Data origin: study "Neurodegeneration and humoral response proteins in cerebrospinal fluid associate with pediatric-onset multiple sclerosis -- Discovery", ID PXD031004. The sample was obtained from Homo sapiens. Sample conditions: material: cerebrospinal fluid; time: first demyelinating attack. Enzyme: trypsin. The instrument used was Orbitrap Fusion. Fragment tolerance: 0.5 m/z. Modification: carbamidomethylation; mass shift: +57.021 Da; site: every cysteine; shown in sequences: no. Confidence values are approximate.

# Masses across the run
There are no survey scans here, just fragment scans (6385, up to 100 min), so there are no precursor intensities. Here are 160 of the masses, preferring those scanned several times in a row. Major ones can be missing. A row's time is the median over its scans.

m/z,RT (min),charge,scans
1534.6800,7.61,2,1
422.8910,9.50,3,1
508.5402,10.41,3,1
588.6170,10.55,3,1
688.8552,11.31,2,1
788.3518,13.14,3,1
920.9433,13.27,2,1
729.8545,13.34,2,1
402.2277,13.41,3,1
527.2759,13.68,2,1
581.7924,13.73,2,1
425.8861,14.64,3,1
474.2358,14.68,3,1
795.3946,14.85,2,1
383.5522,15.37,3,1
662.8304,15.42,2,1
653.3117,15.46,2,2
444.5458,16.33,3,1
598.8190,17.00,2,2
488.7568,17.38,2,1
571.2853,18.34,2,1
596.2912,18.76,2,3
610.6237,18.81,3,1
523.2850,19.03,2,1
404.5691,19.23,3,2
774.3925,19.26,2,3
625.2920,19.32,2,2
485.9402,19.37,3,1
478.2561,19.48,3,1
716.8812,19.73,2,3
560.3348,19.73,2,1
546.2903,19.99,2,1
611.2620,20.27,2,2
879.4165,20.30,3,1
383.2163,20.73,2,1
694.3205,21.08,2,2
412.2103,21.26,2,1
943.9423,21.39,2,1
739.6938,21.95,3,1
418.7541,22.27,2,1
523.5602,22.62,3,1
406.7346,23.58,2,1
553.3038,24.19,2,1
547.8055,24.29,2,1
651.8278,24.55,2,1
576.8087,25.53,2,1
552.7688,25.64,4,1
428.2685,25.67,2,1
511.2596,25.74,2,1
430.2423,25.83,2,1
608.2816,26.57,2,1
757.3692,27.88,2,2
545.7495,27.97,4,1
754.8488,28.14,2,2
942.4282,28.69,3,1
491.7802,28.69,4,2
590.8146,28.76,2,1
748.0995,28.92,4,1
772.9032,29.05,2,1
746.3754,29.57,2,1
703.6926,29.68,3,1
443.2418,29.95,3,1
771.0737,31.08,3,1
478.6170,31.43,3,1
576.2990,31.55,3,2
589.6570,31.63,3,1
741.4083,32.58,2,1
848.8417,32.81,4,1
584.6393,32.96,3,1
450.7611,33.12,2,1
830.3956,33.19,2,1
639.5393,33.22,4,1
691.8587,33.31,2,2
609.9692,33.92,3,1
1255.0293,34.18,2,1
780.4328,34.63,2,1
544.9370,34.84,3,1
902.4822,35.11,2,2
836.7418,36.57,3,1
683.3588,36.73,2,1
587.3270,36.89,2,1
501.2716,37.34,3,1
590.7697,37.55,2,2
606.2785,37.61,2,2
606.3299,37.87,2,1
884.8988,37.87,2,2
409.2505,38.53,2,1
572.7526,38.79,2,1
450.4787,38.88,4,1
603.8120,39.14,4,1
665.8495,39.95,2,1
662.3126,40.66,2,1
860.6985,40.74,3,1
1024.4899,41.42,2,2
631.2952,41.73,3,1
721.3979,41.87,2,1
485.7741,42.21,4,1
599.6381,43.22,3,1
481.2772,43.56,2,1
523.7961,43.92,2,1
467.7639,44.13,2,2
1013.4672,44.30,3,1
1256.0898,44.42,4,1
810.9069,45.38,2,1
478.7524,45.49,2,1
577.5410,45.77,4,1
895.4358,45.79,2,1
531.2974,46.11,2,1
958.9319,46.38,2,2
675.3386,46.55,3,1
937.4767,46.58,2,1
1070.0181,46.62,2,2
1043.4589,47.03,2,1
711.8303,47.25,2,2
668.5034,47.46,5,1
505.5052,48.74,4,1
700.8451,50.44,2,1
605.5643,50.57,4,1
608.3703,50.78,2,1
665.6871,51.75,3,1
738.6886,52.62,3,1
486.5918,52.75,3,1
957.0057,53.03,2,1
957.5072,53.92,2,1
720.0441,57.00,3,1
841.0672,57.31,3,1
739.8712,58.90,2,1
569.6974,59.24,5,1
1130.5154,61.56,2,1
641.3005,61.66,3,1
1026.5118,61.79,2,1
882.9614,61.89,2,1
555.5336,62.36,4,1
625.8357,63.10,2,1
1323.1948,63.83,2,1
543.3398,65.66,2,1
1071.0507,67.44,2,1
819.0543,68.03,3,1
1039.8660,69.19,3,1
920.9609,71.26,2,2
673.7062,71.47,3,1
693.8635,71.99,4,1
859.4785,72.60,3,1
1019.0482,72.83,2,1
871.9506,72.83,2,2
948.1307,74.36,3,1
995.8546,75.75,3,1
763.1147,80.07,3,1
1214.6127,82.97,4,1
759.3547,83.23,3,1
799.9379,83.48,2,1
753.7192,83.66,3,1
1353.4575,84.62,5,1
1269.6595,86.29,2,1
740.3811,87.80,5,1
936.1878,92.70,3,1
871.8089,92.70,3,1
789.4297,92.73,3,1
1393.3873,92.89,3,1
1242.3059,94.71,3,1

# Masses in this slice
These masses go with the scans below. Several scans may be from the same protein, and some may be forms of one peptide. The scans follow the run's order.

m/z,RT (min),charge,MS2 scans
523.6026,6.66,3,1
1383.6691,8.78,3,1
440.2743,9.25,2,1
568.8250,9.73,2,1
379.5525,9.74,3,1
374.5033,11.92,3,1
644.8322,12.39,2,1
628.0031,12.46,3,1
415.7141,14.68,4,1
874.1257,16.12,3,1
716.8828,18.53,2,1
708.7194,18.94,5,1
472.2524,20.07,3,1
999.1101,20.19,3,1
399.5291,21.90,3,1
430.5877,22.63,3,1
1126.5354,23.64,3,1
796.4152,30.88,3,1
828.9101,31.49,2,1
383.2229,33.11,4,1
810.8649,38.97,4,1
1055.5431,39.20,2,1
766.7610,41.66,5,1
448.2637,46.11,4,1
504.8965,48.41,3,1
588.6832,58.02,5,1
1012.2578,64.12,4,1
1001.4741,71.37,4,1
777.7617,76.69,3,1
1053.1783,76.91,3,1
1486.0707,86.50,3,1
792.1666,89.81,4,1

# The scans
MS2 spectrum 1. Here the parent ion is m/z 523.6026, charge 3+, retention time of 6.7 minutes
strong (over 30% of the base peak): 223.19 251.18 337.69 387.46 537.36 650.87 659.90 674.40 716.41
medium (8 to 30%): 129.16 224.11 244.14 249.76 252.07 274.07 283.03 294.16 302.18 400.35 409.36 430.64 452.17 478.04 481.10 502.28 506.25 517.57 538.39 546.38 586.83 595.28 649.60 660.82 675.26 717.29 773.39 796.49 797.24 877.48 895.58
Rank 1: HIEGETEVHHRPK (near certain)
Peak annotations: 223.19 = a2 | 537.36 = y4 | 659.90 = y11^2 | 674.40 = y5 | 251.18 = b2 | 337.69 = y5^2 | 650.87 = y11-H2O^2 | 716.41 = y12^2 | 387.46 = y6^2 | 595.28 = y10^2 | 773.39 = y6 | 538.39 = y4+i | 502.28 = y8^2 | 895.58 = b8 | 244.14 = y2 | 129.16 = y1-H2O | 400.35 = y3 | 796.49 = b7 | 675.26 = y5+i | 877.48 = b8-H2O | 478.04 = y12^3 | 452.17 = y7^2

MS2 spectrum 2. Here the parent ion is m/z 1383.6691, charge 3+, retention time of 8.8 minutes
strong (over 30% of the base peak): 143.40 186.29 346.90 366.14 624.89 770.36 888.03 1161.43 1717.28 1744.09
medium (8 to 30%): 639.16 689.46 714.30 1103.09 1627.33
Rank 1: LEQGENVFLQATDKNSLLGM[+15.9949]EGANSIFSGFLLFPDMEA (toss-up); LEQGENVFLQATDKNSLLGMEGANSIFSGFLLFPDM[+15.9949]EA (long shot)
Peak annotations (first sequence): 888.03 = b16^2 | 770.36 = b7 | 186.29 = b3^2 | 714.30 = b13-H2O^2 | 1103.09 = b20^2

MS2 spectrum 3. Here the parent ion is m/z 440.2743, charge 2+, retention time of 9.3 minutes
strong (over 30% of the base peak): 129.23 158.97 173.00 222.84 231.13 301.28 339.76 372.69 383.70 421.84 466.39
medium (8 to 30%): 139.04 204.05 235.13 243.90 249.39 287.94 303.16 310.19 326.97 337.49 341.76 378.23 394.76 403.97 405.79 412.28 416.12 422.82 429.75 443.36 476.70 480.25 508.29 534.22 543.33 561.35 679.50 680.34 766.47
Rank 1: KATYLRK (toss-up); ISLKHPGK (long shot)
Peak annotations (first sequence): 301.28 = b3 | 303.16 = y2 | 416.12 = y3

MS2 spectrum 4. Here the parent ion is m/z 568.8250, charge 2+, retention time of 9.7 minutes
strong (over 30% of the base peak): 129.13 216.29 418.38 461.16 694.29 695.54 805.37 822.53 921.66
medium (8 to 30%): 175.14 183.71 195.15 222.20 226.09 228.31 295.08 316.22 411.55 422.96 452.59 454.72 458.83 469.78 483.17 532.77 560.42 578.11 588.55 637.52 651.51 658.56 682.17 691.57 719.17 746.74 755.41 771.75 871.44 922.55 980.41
Rank 1: SKVQYLKDR (near certain)
Peak annotations: 822.53 = y6 | 921.66 = y7 | 216.29 = b2 | 461.16 = y7^2 | 418.38 = y3 | 694.29 = y5 | 175.14 = y1 | 922.55 = y7+i

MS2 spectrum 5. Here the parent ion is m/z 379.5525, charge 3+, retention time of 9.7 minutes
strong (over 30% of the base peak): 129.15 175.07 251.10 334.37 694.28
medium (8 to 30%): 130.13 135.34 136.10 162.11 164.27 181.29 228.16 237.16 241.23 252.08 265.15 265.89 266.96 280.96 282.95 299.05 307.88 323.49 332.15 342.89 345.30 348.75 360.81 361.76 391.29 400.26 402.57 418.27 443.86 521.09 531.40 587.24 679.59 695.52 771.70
Rank 1: KVSSGFSGVIR (likely); SKVQYLKDR (long shot)
Peak annotations (first sequence): 175.07 = y1 | 531.40 = y5 | 228.16 = b2

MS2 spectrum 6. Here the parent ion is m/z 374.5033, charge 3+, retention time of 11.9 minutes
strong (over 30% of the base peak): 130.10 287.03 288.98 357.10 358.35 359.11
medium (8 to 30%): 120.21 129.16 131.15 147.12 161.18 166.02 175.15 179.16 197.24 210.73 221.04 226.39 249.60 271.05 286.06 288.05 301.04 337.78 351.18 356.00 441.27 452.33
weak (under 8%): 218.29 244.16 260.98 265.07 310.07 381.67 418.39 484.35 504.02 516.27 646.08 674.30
Rank 1: QVEGMEDWK (very likely)
Peak annotations: 288.98 = y4^2 | 130.10 = y1-NH3 | 357.10 = b3 | 129.16 = y1-H2O | 337.78 = b6^2 | 147.12 = y1 | 674.30 = b6

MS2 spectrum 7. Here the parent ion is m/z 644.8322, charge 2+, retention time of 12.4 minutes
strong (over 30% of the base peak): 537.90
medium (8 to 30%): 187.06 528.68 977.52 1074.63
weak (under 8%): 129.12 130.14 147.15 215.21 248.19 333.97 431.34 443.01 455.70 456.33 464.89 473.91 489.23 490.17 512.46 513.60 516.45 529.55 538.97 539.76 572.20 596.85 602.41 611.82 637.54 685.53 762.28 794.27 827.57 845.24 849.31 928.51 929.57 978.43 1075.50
Rank 1: not identified

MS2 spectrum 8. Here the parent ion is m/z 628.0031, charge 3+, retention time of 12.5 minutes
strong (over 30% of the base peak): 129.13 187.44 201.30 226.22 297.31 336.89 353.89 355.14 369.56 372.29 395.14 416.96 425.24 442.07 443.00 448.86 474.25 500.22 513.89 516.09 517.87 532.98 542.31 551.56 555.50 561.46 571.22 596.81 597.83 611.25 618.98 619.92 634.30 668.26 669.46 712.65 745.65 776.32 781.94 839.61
Rank 1: AELQGHHAEKLPAGAGAPK (near certain)
Peak annotations: 668.26 = y8 | 561.46 = y17^3 | 551.56 = b10^2 | 555.50 = y12^2 | 372.29 = y4 | 443.00 = y5 | 500.22 = y6 | 571.22 = y7 | 442.07 = b4

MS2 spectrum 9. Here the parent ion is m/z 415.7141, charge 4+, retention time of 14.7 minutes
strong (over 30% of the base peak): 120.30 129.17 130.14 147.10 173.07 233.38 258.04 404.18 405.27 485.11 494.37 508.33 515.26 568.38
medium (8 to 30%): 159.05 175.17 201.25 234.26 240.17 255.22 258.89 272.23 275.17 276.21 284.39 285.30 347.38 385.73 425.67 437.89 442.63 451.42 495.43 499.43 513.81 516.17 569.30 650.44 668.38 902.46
Rank 1: NEICQLEKQLEQK (very likely)
Peak annotations: 129.17 = y1-H2O | 404.18 = y3 | 147.10 = y1 | 508.33 = y8^2 or b8^2 | 405.27 = y3+i | 902.46 = y7 | 275.17 = y2

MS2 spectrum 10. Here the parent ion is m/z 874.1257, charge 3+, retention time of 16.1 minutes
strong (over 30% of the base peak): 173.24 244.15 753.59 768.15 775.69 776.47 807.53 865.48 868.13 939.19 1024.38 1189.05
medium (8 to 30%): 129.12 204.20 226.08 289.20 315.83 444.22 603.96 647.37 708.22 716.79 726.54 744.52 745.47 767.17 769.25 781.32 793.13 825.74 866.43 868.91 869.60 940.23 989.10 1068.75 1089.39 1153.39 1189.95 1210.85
Rank 1: SLNEEAVKKDNSVHWERPQ[+0.9840]KPK (likely); SLNEEAVKKDN[+0.9840]SVHWERPQKPK (long shot); SLNEEAVKKDNSVHWERPQKPK via the M+1 peak (long shot)
Peak annotations (first sequence): 868.13 = prec-H2O^3 | 776.47 = b14^2 | 807.53 = y20^3 | 1189.05 = b20^2 | 244.15 = y2 | 753.59 = y12^2 | 1024.38 = y17^2 | 865.48 = y7-H2O | 939.19 = y15^2 | 173.24 = a2 | 1089.39 = y18^2 | 989.10 = y16^2 | 708.22 = b13^2 | 444.22 = b4 | 129.12 = y1-H2O | 869.60 = b15^2 | 726.54 = y18^3 | 825.74 = b21^3 | 603.96 = y9^2 | 793.13 = b20^3 | 1153.39 = y19^2 | 1210.85 = y20^2 | 226.08 = y2-H2O

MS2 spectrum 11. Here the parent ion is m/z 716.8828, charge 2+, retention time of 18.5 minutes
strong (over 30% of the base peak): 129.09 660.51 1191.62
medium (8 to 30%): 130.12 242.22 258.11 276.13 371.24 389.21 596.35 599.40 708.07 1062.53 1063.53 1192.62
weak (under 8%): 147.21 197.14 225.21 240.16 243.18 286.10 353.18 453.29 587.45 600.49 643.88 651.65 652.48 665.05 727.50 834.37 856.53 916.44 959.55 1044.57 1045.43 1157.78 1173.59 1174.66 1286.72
Rank 1: QLTRREMEIEK (likely); LQTRREMEIEK (long shot)
Peak annotations (first sequence): 129.09 = y1-H2O | 1191.62 = y9 | 242.22 = b2 | 1192.62 = y9+i | 596.35 = y9^2 | 371.24 = y3-H2O | 389.21 = y3 | 258.11 = y2-H2O | 276.13 = y2 | 708.07 = prec-H2O^2 | 1173.59 = y9-H2O | 147.21 = y1 | 1157.78 = b9 | 587.45 = y9-H2O^2 | 1044.57 = b8 | 916.44 = y7-H2O | 225.21 = b2-NH3

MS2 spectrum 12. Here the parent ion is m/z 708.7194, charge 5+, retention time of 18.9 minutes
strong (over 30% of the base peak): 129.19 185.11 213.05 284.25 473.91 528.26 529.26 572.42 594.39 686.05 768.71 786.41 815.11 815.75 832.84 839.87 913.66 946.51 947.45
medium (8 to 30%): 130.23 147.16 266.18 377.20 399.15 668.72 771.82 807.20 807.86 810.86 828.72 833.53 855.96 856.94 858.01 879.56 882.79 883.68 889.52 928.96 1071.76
Rank 1: DPADASEAHESSSRGEAGAPGEEDIQGPTKADTEK (very likely)
Peak annotations: 185.11 = a2 | 686.05 = b7 | 284.25 = b3 | 213.05 = b2 | 839.87 = y25^3 | 473.91 = y9^2 | 946.51 = y9 | 129.19 = y1-H2O | 913.66 = b19^2 | 594.39 = y11^2 | 947.45 = y9+i | 858.01 = y16^2 | 147.16 = y1 | 882.79 = y26^3 | 810.86 = y24^3 | 889.52 = y8 | 377.20 = y3 | 399.15 = b4 | 266.18 = b3-H2O

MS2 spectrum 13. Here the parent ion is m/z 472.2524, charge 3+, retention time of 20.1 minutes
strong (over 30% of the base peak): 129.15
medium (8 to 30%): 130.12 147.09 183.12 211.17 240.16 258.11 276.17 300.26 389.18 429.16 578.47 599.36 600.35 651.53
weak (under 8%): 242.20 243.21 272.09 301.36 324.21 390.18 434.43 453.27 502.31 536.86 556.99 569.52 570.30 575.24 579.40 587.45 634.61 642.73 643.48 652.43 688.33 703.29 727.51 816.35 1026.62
Rank 1: QGEPLIATSEELK (likely)
Peak annotations: 129.15 = y1-H2O | 578.47 = b11^2 | 147.09 = y1 | 389.18 = y3 or y7^2 | 502.31 = y9^2 | 587.45 = y5-H2O | 242.20 = y2-H2O | 688.33 = y6-H2O | 569.52 = b11-H2O^2 | 1026.62 = b10

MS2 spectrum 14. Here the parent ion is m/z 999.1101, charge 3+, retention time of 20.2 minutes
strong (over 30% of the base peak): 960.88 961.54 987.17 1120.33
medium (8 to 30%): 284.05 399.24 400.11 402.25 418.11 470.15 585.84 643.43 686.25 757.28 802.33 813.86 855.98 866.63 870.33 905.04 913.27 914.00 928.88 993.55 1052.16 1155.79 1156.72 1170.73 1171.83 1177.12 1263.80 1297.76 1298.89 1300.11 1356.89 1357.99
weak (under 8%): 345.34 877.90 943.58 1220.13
Relative to scan 12, the neutral mass is about 544.25 Da lighter. The peaks in common include scan 12's b3, b4, b7 and b19^2. Moved by the same mass: scan 12's y8 to 345.34 (y3 here), y9 to 402.25 (y4 here).
Rank 1: DPADASEAHESSSRGEAGAPGEEDIQGPTK (near certain)
Peak annotations: 960.88 = y29^3 | 1120.33 = y22^2 | 987.17 = y20^2 | 993.55 = prec-H2O^3 | 1263.80 = y25^2 | 1170.73 = y11 | 643.43 = y6 | 913.27 = b19^2 | 1177.12 = b24^2 | 1298.89 = y13 or y26^2 | 1356.89 = y27^2 | 866.63 = y26^3 | 399.24 = b4 | 585.84 = y11^2 or b18^3 | 402.25 = y4 | 470.15 = b5 | 757.28 = b8 | 686.25 = b7 | 284.05 = b3 | 1155.79 = y23^2 | 1297.76 = b26^2 | 1171.83 = y11+i | 813.86 = b16^2 or y24^3 | 345.34 = y3 | 943.58 = y19^2 | 1220.13 = y24^2 | 877.90 = b18^2

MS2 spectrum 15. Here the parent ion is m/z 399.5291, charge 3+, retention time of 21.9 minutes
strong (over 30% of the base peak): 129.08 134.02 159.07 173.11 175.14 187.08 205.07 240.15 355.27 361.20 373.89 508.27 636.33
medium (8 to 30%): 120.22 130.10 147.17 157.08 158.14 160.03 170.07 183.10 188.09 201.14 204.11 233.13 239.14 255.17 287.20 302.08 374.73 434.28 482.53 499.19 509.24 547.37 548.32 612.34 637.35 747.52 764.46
Rank 1: MTISQQEFGR (near certain)
Peak annotations: 508.27 = y4 | 205.07 = a2 | 175.14 = y1 | 361.20 = y3-H2O | 636.33 = y5 | 157.08 = y1-H2O | 509.24 = y4+i | 120.22 = immonium F | 764.46 = y6 | 637.35 = y5+i | 233.13 = b2

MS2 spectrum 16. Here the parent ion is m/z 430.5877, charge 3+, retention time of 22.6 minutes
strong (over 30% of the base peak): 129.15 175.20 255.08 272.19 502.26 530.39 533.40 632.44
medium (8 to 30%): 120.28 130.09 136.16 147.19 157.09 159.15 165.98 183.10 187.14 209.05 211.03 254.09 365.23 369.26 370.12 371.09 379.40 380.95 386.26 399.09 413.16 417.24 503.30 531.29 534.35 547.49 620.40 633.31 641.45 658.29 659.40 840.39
Rank 1: RPYLKVFNPR (near certain)
Peak annotations: 129.15 = a1 | 533.40 = y4 | 632.44 = y5 | 272.19 = y2 | 530.39 = b4 | 175.20 = y1 | 136.16 = immonium Y | 417.24 = b3 | 386.26 = y3 | 379.40 = b6^2 | 534.35 = y4+i | 369.26 = y3-NH3 | 641.45 = b5-NH3 | 633.31 = y5+i | 531.29 = b4+i | 380.95 = y6^2

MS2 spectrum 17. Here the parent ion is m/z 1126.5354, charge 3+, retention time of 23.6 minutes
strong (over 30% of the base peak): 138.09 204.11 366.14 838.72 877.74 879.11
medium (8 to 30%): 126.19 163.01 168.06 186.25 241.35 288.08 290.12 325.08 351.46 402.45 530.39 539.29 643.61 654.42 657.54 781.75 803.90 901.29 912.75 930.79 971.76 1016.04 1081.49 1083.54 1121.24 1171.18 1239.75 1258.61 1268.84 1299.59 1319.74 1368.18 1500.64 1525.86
Against scan 14, this peptide measures about 382.28 Da heavier. The peaks in common include scan 14's y4 and y6. Moved by the same mass, divided by the ion's charge: scan 14's b24^2 to 1368.18 (b27^2 here).
Rank 1: LLRDPADASEAHESSSRGEAGAPGEEDIQGPTK (toss-up)
Peak annotations: 366.14 = b3-NH3 | 530.39 = y5 | 1258.61 = b12-H2O | 1368.18 = b27^2 | 1299.59 = y26^2 | 912.75 = b27^3 | 402.45 = y4 | 643.61 = y6

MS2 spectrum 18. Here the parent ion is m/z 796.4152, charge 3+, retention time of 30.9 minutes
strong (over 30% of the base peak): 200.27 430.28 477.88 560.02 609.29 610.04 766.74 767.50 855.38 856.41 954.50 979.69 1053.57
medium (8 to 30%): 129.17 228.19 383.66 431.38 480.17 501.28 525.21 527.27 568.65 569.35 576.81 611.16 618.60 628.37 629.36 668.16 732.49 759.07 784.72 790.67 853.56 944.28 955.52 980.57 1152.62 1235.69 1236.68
Rank 1: NILDRQDPPSVVVTSHQAPGEK (near certain)
Peak annotations: 855.38 = b7 | 430.28 = y4 | 766.74 = y15^2 | 954.50 = y9 | 200.27 = a2 | 609.29 = b11-H2O^2 | 1053.57 = y10 | 856.41 = b7+i | 979.69 = b18^2 | 477.88 = y9^2 | 668.16 = b12^2 | 790.67 = prec-H2O^3 | 501.28 = y5 | 228.19 = b2 | 944.28 = b17^2 | 618.60 = b11^2 | 853.56 = y8 | 955.52 = y9+i | 525.21 = b9^2 | 629.36 = y6 | 383.66 = y7^2 | 1235.69 = b11 | 129.17 = y1-H2O | 576.81 = y11^2 | 1236.68 = b11+i | 431.38 = y4+i | 1152.62 = y11 | 527.27 = y10^2

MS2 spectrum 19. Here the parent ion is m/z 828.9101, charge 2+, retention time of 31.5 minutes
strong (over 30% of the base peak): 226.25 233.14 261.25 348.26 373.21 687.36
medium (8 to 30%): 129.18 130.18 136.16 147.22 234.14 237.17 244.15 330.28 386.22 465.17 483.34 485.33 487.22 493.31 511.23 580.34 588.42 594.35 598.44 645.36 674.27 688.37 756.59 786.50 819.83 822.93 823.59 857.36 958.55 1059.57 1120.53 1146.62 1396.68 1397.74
Rank 1: DSGPYGTIDYTIINK (very likely)
Peak annotations: 261.25 = y2 | 487.22 = y4 | 129.18 = y1-H2O | 1397.74 = y12 | 1396.68 = b13 | 588.42 = y5 | 136.16 = immonium Y | 819.83 = prec-H2O^2 | 147.22 = y1 | 244.15 = y2-NH3 | 1120.53 = y10-NH3

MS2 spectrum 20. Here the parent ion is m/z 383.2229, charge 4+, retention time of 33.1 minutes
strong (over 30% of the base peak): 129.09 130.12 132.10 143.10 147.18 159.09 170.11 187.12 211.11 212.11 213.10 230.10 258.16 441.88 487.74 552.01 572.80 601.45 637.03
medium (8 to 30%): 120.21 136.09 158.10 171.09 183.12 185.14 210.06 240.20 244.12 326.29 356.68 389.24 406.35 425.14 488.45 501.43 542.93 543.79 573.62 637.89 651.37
Rank 1: KEAVCKIQAILEK (toss-up); QEMVIEVKAIGGKK (long shot)
Peak annotations (first sequence): 129.09 = y1-H2O | 552.01 = y9^2 | 601.45 = y10^2 | 637.03 = y11^2 | 230.10 = a2 | 147.18 = y1 | 258.16 = b2 | 425.14 = y11^3 | 406.35 = b7-H2O^2 | 240.20 = b2-H2O | 389.24 = y3

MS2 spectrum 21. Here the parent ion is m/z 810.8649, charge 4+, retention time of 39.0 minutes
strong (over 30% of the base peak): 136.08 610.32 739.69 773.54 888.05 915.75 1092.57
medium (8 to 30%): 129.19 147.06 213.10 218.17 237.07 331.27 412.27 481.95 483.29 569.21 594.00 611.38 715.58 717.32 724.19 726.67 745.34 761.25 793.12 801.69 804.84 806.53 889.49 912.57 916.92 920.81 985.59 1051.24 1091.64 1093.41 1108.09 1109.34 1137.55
Rank 1: RPDIQYPDATDEDITSHM[+15.9949]ESEELNGAYK (very likely)
Peak annotations: 610.32 = b5 | 136.08 = immonium Y | 773.54 = b6 or b20^3 | 1092.57 = y19^2 | 611.38 = b5+i | 745.34 = a6 | 129.19 = a1 or y1-H2O | 147.06 = y1 | 237.07 = b2-NH3 | 920.81 = y16^2 or y24^3

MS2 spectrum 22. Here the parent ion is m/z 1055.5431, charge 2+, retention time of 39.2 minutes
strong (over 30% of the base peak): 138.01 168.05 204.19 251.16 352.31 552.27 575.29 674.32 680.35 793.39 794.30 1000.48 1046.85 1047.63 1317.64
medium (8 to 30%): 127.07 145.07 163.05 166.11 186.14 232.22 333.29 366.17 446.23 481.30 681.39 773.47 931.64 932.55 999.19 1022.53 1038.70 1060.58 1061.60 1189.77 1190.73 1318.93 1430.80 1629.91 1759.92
Rank 1: LHTEAQIQEEGTVVELTGR (near certain)
Peak annotations: 251.16 = b2 | 1046.85 = prec-H2O^2 | 680.35 = b6 | 575.29 = y5 | 793.39 = b7 | 352.31 = b3 | 1317.64 = y12 | 552.27 = b5 | 674.32 = y6 | 999.19 = y18^2 | 446.23 = y4 | 931.64 = y9 | 681.39 = b6+i | 1629.91 = y15 | 481.30 = b4 | 1430.80 = y13 | 333.29 = y3 | 232.22 = y2 | 1060.58 = y10 | 932.55 = y9+i | 773.47 = y7 | 1759.92 = b16-H2O | 1189.77 = y11 | 1022.53 = a9

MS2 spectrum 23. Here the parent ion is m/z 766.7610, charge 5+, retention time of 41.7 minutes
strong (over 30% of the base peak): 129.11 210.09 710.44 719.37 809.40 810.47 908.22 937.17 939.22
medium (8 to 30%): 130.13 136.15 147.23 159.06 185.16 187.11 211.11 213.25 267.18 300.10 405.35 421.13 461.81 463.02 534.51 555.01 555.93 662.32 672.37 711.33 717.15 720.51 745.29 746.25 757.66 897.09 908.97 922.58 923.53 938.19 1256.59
Rank 1: HEVTGWVLVSPLSKEDAGEYECHASNSQGQASASAK (very likely)
Peak annotations: 809.40 = b7 or y23^3 | 710.44 = b6 | 937.17 = y27^3 | 719.37 = y8 | 908.22 = y26^3 | 129.11 = y1-H2O | 555.01 = b10^2 | 136.15 = immonium Y | 922.58 = b8 | 534.51 = y6 | 159.06 = immonium W | 711.33 = b6+i | 405.35 = b7^2 | 720.51 = y8+i | 267.18 = b2 | 672.37 = y14^2 | 662.32 = y7 | 1256.59 = y24^2 | 147.23 = y1 | 461.81 = b8^2

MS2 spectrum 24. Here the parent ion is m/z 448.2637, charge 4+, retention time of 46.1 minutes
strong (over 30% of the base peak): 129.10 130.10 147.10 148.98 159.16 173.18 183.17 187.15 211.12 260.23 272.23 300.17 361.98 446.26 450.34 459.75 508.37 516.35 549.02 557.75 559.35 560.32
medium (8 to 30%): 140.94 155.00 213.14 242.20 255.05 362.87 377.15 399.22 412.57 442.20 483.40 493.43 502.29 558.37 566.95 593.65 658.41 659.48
Rank 1: VKHDHTLSLTVLWLK (near certain)
Peak annotations: 446.26 = y3 | 129.10 = y1-H2O | 559.35 = y4 | 459.75 = b8^2 | 260.23 = y2 | 147.10 = y1 | 159.16 = immonium W | 560.32 = y4+i | 183.17 = b3^2 | 516.35 = b9^2 | 658.41 = y5 | 566.95 = b10^2 | 242.20 = y2-H2O

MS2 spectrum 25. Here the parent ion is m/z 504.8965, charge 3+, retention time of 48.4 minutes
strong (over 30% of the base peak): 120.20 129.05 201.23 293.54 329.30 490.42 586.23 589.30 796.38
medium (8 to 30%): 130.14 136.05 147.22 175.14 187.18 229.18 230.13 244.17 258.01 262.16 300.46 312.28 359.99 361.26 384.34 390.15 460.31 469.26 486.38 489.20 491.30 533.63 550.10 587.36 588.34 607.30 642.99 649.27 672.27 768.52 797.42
Rank 1: DVRDYFMPCPGR (very likely); EGGAHAEDCGTAPLK (long shot)
Peak annotations (first sequence): 586.23 = y5 | 796.38 = b6 | 120.20 = immonium F | 329.30 = y3 | 175.14 = y1 | 587.36 = y5+i | 649.27 = b5 | 187.18 = a2 | 489.20 = y4 | 797.42 = b6+i | 136.05 = immonium Y | 486.38 = b4 | 469.26 = b4-NH3

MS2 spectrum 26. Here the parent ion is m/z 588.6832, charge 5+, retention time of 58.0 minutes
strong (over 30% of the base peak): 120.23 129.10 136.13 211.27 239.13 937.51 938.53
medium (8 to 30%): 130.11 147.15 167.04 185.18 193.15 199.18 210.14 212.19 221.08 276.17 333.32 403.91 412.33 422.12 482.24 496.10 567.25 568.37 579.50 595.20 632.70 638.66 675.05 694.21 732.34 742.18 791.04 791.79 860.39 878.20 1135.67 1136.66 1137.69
Rank 1: EYHYGNNFGYIVAFKPFDGEEWKK via the M+1 peak (very likely)
Peak annotations: 129.10 = y1-H2O | 937.51 = y23^3 | 136.13 = immonium Y | 120.23 = immonium F | 147.15 = y1 | 878.20 = b7 | 791.04 = y13^2 | 632.70 = y10^2 or y16-H2O^3 | 1135.67 = y9 | 860.39 = b7-H2O | 412.33 = b3-H2O

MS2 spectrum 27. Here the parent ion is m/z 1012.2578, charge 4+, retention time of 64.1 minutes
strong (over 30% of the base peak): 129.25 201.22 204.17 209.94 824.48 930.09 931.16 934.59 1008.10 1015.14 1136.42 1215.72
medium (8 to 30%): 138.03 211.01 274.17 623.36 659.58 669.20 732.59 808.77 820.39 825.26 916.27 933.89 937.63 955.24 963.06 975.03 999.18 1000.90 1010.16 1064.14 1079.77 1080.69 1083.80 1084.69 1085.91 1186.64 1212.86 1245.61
Rank 1: EALPSWLHWDSQSHTLEGLPLDTDKGVHYISVSATR (very likely)
Peak annotations: 930.09 = y17^2 | 1008.10 = prec-H2O^4 | 201.22 = b2 | 934.59 = b8 | 1015.14 = y19^2 | 1136.42 = y21^2 | 1079.77 = y20^2 | 659.58 = y12^2 | 1212.86 = y32^3 | 1186.64 = y22^2

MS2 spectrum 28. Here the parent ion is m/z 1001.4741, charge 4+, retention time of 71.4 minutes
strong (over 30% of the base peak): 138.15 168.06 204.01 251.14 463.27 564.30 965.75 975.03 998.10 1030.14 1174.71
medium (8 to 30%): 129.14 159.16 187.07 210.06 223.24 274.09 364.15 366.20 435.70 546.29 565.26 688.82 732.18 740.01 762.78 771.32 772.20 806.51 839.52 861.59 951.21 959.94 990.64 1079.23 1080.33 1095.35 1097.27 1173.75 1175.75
Rank 1: CDECGKTFSVSAHLVQHQRIHTGEKPYLCTVCGK (very likely)
Peak annotations: 998.10 = b8 | 204.01 = y2 | 463.27 = y4 | 564.30 = y5 | 959.94 = y16^2 | 129.14 = y1-H2O | 546.29 = y5-H2O | 732.18 = b6-H2O | 364.15 = y3 | 187.07 = y2-NH3 | 1097.27 = y9

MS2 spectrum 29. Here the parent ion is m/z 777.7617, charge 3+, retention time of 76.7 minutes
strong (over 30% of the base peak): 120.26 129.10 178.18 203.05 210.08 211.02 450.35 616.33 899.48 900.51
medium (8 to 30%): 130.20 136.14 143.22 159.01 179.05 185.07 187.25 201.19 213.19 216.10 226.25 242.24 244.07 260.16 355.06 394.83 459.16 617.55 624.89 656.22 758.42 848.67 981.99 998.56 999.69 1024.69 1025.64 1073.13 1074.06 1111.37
Rank 1: LGIAMSEEIEFIVPSVPKFPK (very likely)
Peak annotations: 899.48 = y8 | 129.10 = y1-H2O | 178.18 = b4^2 | 616.33 = y5 | 120.26 = immonium F | 900.51 = y8+i | 450.35 = y8^2 | 244.07 = y2 | 998.56 = y9 | 1024.69 = y18^2 | 355.06 = b4 | 260.16 = y4^2

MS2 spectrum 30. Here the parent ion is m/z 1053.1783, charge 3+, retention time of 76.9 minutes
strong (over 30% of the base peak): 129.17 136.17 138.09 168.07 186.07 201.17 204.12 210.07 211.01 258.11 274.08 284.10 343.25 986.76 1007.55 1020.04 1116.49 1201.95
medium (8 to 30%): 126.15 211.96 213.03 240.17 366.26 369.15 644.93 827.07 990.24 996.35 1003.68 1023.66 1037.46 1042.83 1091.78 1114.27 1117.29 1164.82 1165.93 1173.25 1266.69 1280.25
Rank 1: AADIEQQAVFAVFDENKSWYLEDNINK (very likely)
Peak annotations: 258.11 = b3 | 129.17 = y1-H2O | 1201.95 = y20^2 | 1116.49 = y18^2 | 1007.55 = y16^2 | 136.17 = immonium Y | 827.07 = y13^2 | 240.17 = b3-H2O | 1165.93 = y19^2 | 1023.66 = y26-H2O^3 | 1042.83 = y17^2

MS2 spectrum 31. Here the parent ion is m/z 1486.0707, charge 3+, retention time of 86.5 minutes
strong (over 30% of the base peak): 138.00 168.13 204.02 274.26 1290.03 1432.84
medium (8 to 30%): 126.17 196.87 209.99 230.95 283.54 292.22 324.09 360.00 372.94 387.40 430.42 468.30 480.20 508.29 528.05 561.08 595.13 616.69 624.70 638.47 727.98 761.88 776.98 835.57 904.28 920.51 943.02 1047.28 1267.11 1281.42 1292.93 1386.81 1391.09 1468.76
Rank 1: MAARDSDSEEDLVSYGTGLEPLEEGERPKKPIPLQDQTVR (toss-up)
Peak annotations: 138.00 = y2^2 or b3^2 | 274.26 = y2 or b3 | 1391.09 = b26^2 | 430.42 = b4 | 943.02 = b18^2 | 835.57 = b15^2

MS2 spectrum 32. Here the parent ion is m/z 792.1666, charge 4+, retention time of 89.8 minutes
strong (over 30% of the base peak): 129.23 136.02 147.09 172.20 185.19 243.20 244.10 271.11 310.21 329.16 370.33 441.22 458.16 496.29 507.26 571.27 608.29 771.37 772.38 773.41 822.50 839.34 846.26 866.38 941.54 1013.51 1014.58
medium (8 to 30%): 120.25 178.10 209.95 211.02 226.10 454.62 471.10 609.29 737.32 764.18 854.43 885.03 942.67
Rank 1: GNVVVTNIAQLVIYNAQLQDAGIYTCTAR (very likely)
Peak annotations: 771.37 = y6 | 271.11 = b3 | 772.38 = y6+i | 172.20 = b2 | 941.54 = y8 | 370.33 = b4 | 608.29 = y5 | 243.20 = a3 | 507.26 = y4 | 136.02 = immonium Y | 942.67 = y8+i | 471.10 = y8^2

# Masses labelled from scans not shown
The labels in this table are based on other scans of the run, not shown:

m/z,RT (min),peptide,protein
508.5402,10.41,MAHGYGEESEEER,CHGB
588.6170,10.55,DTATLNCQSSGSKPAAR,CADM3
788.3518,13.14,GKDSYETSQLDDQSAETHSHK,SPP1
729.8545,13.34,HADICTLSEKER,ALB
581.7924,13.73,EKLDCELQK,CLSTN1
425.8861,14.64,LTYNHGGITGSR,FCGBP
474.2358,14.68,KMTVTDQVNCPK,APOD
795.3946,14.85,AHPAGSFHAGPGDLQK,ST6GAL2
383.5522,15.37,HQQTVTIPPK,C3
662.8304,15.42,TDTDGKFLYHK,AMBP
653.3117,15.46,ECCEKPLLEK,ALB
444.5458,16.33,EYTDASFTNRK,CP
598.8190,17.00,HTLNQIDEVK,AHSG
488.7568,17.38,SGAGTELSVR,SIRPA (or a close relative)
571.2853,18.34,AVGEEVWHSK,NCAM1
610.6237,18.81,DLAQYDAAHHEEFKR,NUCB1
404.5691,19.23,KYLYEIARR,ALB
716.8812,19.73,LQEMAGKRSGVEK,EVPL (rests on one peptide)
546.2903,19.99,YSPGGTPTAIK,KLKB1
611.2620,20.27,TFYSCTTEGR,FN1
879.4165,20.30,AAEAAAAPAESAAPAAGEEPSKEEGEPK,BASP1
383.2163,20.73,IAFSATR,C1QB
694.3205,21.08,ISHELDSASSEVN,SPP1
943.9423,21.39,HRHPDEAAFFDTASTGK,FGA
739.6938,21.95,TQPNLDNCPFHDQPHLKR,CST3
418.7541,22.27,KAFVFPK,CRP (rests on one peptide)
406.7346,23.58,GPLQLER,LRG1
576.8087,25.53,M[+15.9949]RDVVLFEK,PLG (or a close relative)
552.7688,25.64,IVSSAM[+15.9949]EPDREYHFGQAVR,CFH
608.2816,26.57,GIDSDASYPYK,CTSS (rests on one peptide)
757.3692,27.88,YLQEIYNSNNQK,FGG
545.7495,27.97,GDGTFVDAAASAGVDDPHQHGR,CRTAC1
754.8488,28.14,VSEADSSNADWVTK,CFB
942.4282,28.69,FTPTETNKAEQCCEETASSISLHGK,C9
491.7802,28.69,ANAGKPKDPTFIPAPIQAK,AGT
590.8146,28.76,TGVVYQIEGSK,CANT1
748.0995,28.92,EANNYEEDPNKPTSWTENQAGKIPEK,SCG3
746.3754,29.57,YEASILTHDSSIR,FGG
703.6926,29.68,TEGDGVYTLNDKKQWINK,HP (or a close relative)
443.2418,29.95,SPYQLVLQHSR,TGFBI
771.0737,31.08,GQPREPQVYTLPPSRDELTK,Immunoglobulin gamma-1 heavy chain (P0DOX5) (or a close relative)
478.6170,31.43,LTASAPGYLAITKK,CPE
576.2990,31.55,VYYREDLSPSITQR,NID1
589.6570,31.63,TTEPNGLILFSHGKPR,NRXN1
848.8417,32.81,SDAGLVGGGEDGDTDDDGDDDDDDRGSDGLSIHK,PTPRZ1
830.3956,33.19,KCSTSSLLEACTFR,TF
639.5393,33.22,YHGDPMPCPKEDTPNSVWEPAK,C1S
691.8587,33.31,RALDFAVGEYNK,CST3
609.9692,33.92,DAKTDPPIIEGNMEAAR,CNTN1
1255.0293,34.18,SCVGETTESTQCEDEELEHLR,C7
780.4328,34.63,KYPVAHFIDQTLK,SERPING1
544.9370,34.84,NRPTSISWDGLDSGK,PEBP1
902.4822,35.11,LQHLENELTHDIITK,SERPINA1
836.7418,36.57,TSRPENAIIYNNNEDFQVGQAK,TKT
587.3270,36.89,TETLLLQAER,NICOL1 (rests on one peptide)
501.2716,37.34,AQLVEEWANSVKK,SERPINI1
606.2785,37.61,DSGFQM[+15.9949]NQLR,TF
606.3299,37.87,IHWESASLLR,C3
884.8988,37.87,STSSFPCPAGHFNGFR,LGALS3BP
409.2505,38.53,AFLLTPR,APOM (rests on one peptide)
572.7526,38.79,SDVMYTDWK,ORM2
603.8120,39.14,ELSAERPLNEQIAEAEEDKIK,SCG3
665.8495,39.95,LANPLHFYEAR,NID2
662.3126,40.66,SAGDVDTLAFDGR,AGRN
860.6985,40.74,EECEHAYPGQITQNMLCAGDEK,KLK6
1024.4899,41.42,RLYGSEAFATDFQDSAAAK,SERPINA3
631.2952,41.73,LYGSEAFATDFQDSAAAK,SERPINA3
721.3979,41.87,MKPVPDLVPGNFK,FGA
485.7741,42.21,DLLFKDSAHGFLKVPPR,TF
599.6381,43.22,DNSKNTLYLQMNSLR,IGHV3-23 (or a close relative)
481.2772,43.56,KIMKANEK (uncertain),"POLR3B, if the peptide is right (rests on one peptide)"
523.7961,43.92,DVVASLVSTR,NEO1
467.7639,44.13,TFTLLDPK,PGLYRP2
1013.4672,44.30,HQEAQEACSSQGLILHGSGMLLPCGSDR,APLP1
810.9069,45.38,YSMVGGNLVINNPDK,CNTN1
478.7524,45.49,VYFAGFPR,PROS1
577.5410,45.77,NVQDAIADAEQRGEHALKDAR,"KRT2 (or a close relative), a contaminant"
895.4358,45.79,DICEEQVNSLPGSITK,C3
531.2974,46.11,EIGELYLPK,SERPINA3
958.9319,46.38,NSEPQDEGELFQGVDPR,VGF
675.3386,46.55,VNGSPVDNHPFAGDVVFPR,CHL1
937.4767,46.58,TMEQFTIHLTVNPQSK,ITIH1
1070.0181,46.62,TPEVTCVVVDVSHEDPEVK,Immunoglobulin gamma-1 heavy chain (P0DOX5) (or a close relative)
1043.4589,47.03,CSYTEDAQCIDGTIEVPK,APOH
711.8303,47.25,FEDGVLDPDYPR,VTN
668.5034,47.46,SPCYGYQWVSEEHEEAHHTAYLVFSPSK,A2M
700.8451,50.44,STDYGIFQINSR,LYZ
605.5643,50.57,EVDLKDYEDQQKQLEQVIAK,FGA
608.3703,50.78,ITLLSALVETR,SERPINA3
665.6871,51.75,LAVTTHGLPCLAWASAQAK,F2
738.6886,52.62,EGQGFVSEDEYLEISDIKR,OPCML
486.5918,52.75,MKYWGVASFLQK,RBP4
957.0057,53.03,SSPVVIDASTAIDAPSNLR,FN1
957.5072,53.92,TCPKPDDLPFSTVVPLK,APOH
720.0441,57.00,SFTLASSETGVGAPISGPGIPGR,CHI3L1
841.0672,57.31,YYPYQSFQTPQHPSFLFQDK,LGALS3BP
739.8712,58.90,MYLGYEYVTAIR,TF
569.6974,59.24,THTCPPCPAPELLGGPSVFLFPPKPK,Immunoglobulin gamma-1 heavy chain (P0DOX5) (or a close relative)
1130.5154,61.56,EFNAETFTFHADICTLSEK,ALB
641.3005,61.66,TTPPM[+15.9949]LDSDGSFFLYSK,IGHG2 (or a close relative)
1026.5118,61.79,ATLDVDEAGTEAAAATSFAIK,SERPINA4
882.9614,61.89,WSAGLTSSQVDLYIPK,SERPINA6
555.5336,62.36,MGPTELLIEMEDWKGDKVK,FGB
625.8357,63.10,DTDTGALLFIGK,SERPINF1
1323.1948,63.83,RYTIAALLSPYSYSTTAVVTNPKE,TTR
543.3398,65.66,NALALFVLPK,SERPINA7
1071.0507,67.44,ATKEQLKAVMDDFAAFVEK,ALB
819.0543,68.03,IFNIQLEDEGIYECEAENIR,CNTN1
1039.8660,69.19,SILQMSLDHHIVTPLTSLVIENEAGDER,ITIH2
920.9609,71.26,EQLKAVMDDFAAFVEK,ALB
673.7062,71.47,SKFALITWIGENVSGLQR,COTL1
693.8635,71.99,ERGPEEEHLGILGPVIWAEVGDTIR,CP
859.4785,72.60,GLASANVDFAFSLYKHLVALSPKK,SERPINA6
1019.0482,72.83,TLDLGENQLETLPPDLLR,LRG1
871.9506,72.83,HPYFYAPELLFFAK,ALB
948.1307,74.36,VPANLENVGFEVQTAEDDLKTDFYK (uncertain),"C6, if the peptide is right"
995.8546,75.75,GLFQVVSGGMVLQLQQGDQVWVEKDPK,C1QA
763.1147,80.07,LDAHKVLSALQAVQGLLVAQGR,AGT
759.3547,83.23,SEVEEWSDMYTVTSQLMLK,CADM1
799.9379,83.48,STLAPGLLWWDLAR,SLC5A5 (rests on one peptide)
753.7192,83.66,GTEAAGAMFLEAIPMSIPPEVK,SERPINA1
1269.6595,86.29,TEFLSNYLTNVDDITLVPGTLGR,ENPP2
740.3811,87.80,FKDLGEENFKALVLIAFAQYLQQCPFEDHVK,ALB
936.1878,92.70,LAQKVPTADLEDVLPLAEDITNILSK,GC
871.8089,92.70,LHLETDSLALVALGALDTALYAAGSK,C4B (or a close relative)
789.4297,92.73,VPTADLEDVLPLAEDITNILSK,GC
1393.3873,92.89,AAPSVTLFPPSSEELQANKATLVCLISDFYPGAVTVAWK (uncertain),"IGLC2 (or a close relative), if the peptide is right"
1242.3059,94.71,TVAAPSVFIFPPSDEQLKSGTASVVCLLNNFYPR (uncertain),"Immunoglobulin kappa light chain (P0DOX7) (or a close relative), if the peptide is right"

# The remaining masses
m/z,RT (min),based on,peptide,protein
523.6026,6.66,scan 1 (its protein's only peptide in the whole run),HIEGETEVHHRPK,CDH18 (rests on one peptide)
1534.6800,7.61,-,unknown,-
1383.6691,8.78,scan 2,LEQGENVFLQATDKNSLLGM[+15.9949]EGANSIFSGFLLFPDMEA (only a guess),"C1QB, if the peptide is right"
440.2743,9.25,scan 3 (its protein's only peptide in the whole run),KATYLRK (uncertain),"CCDC14, if the peptide is right (rests on one peptide)"
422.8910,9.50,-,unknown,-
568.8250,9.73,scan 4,SKVQYLKDR,CHI3L1
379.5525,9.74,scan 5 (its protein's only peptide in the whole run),KVSSGFSGVIR (uncertain),"PIM1, if the peptide is right (rests on one peptide)"
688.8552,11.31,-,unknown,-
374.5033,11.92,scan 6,QVEGMEDWK,AZGP1
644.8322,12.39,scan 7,unknown,-
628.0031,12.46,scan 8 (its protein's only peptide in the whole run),AELQGHHAEKLPAGAGAPK,TNFSF13B (rests on one peptide)
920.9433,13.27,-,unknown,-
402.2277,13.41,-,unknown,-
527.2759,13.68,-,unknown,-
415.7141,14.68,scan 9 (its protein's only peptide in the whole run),NEICQLEKQLEQK,CEP290 (rests on one peptide)
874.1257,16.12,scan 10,SLNEEAVKKDNSVHWERPQ[+0.9840]KPK (uncertain),"A2M, if the peptide is right"
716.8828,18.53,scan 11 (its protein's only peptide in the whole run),QLTRREMEIEK (uncertain),"RBM41, if the peptide is right (rests on one peptide)"
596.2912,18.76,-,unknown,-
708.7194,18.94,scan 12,DPADASEAHESSSRGEAGAPGEEDIQGPTKADTEK,CHGB
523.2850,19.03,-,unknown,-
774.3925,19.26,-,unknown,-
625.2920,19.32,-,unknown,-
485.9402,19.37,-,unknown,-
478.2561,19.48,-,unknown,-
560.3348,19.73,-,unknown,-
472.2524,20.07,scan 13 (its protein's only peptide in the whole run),QGEPLIATSEELK (uncertain),"TTC16, if the peptide is right (rests on one peptide)"
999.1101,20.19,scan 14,DPADASEAHESSSRGEAGAPGEEDIQGPTK,CHGB
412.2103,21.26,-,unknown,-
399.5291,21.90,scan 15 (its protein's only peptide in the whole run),MTISQQEFGR,PSMD4 (rests on one peptide)
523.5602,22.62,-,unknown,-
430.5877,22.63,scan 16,RPYLKVFNPR,CP
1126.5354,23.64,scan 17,LLRDPADASEAHESSSRGEAGAPGEEDIQGPTK (uncertain),"CHGB, if the peptide is right"
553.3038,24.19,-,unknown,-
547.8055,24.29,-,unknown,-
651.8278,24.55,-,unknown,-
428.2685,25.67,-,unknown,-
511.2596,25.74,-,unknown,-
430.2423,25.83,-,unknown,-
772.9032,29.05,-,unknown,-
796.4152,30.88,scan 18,NILDRQDPPSVVVTSHQAPGEK,AZGP1
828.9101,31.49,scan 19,DSGPYGTIDYTIINK,FAT2
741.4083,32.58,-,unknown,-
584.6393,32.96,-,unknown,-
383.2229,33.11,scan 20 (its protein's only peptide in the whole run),KEAVCKIQAILEK (only a guess),"BAG4, if the peptide is right (rests on one peptide)"
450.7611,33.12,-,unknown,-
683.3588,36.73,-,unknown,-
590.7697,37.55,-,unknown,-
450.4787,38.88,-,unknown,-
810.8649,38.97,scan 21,RPDIQYPDATDEDITSHM[+15.9949]ESEELNGAYK,SPP1
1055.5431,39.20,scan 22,LHTEAQIQEEGTVVELTGR,A2M
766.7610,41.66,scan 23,HEVTGWVLVSPLSKEDAGEYECHASNSQGQASASAK,IGFBP7
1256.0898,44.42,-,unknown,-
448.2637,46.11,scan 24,VKHDHTLSLTVLWLK,NRCAM
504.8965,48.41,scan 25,DVRDYFMPCPGR,HPX
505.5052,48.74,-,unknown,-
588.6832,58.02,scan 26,EYHYGNNFGYIVAFKPFDGEEWKK via the M+1 peak,CNTN1
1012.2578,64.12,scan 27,EALPSWLHWDSQSHTLEGLPLDTDKGVHYISVSATR,DAG1
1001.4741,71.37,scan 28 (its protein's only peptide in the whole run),CDECGKTFSVSAHLVQHQRIHTGEKPYLCTVCGK,ZNF189 (rests on one peptide)
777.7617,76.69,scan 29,LGIAMSEEIEFIVPSVPKFPK,CHL1
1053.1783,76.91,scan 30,AADIEQQAVFAVFDENKSWYLEDNINK,F5
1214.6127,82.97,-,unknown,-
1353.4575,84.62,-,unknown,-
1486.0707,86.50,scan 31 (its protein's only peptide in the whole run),MAARDSDSEEDLVSYGTGLEPLEEGERPKKPIPLQDQTVR (uncertain),"GPATCH1, if the peptide is right (rests on one peptide)"
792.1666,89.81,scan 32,GNVVVTNIAQLVIYNAQLQDAGIYTCTAR,WFIKKN2

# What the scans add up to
- Scans 6 and 18: 2 peptides of Zinc-alpha-2-glycoprotein (AZGP1, P25311). These scans cover residues 76-84 and 199-220 of its 298 residues.
- Scans 12 and 14: 2 peptides of Secretogranin-1 (CHGB, P05060). These scans cover residues 88-122 of its 677 residues. Scan 17 may belong here too.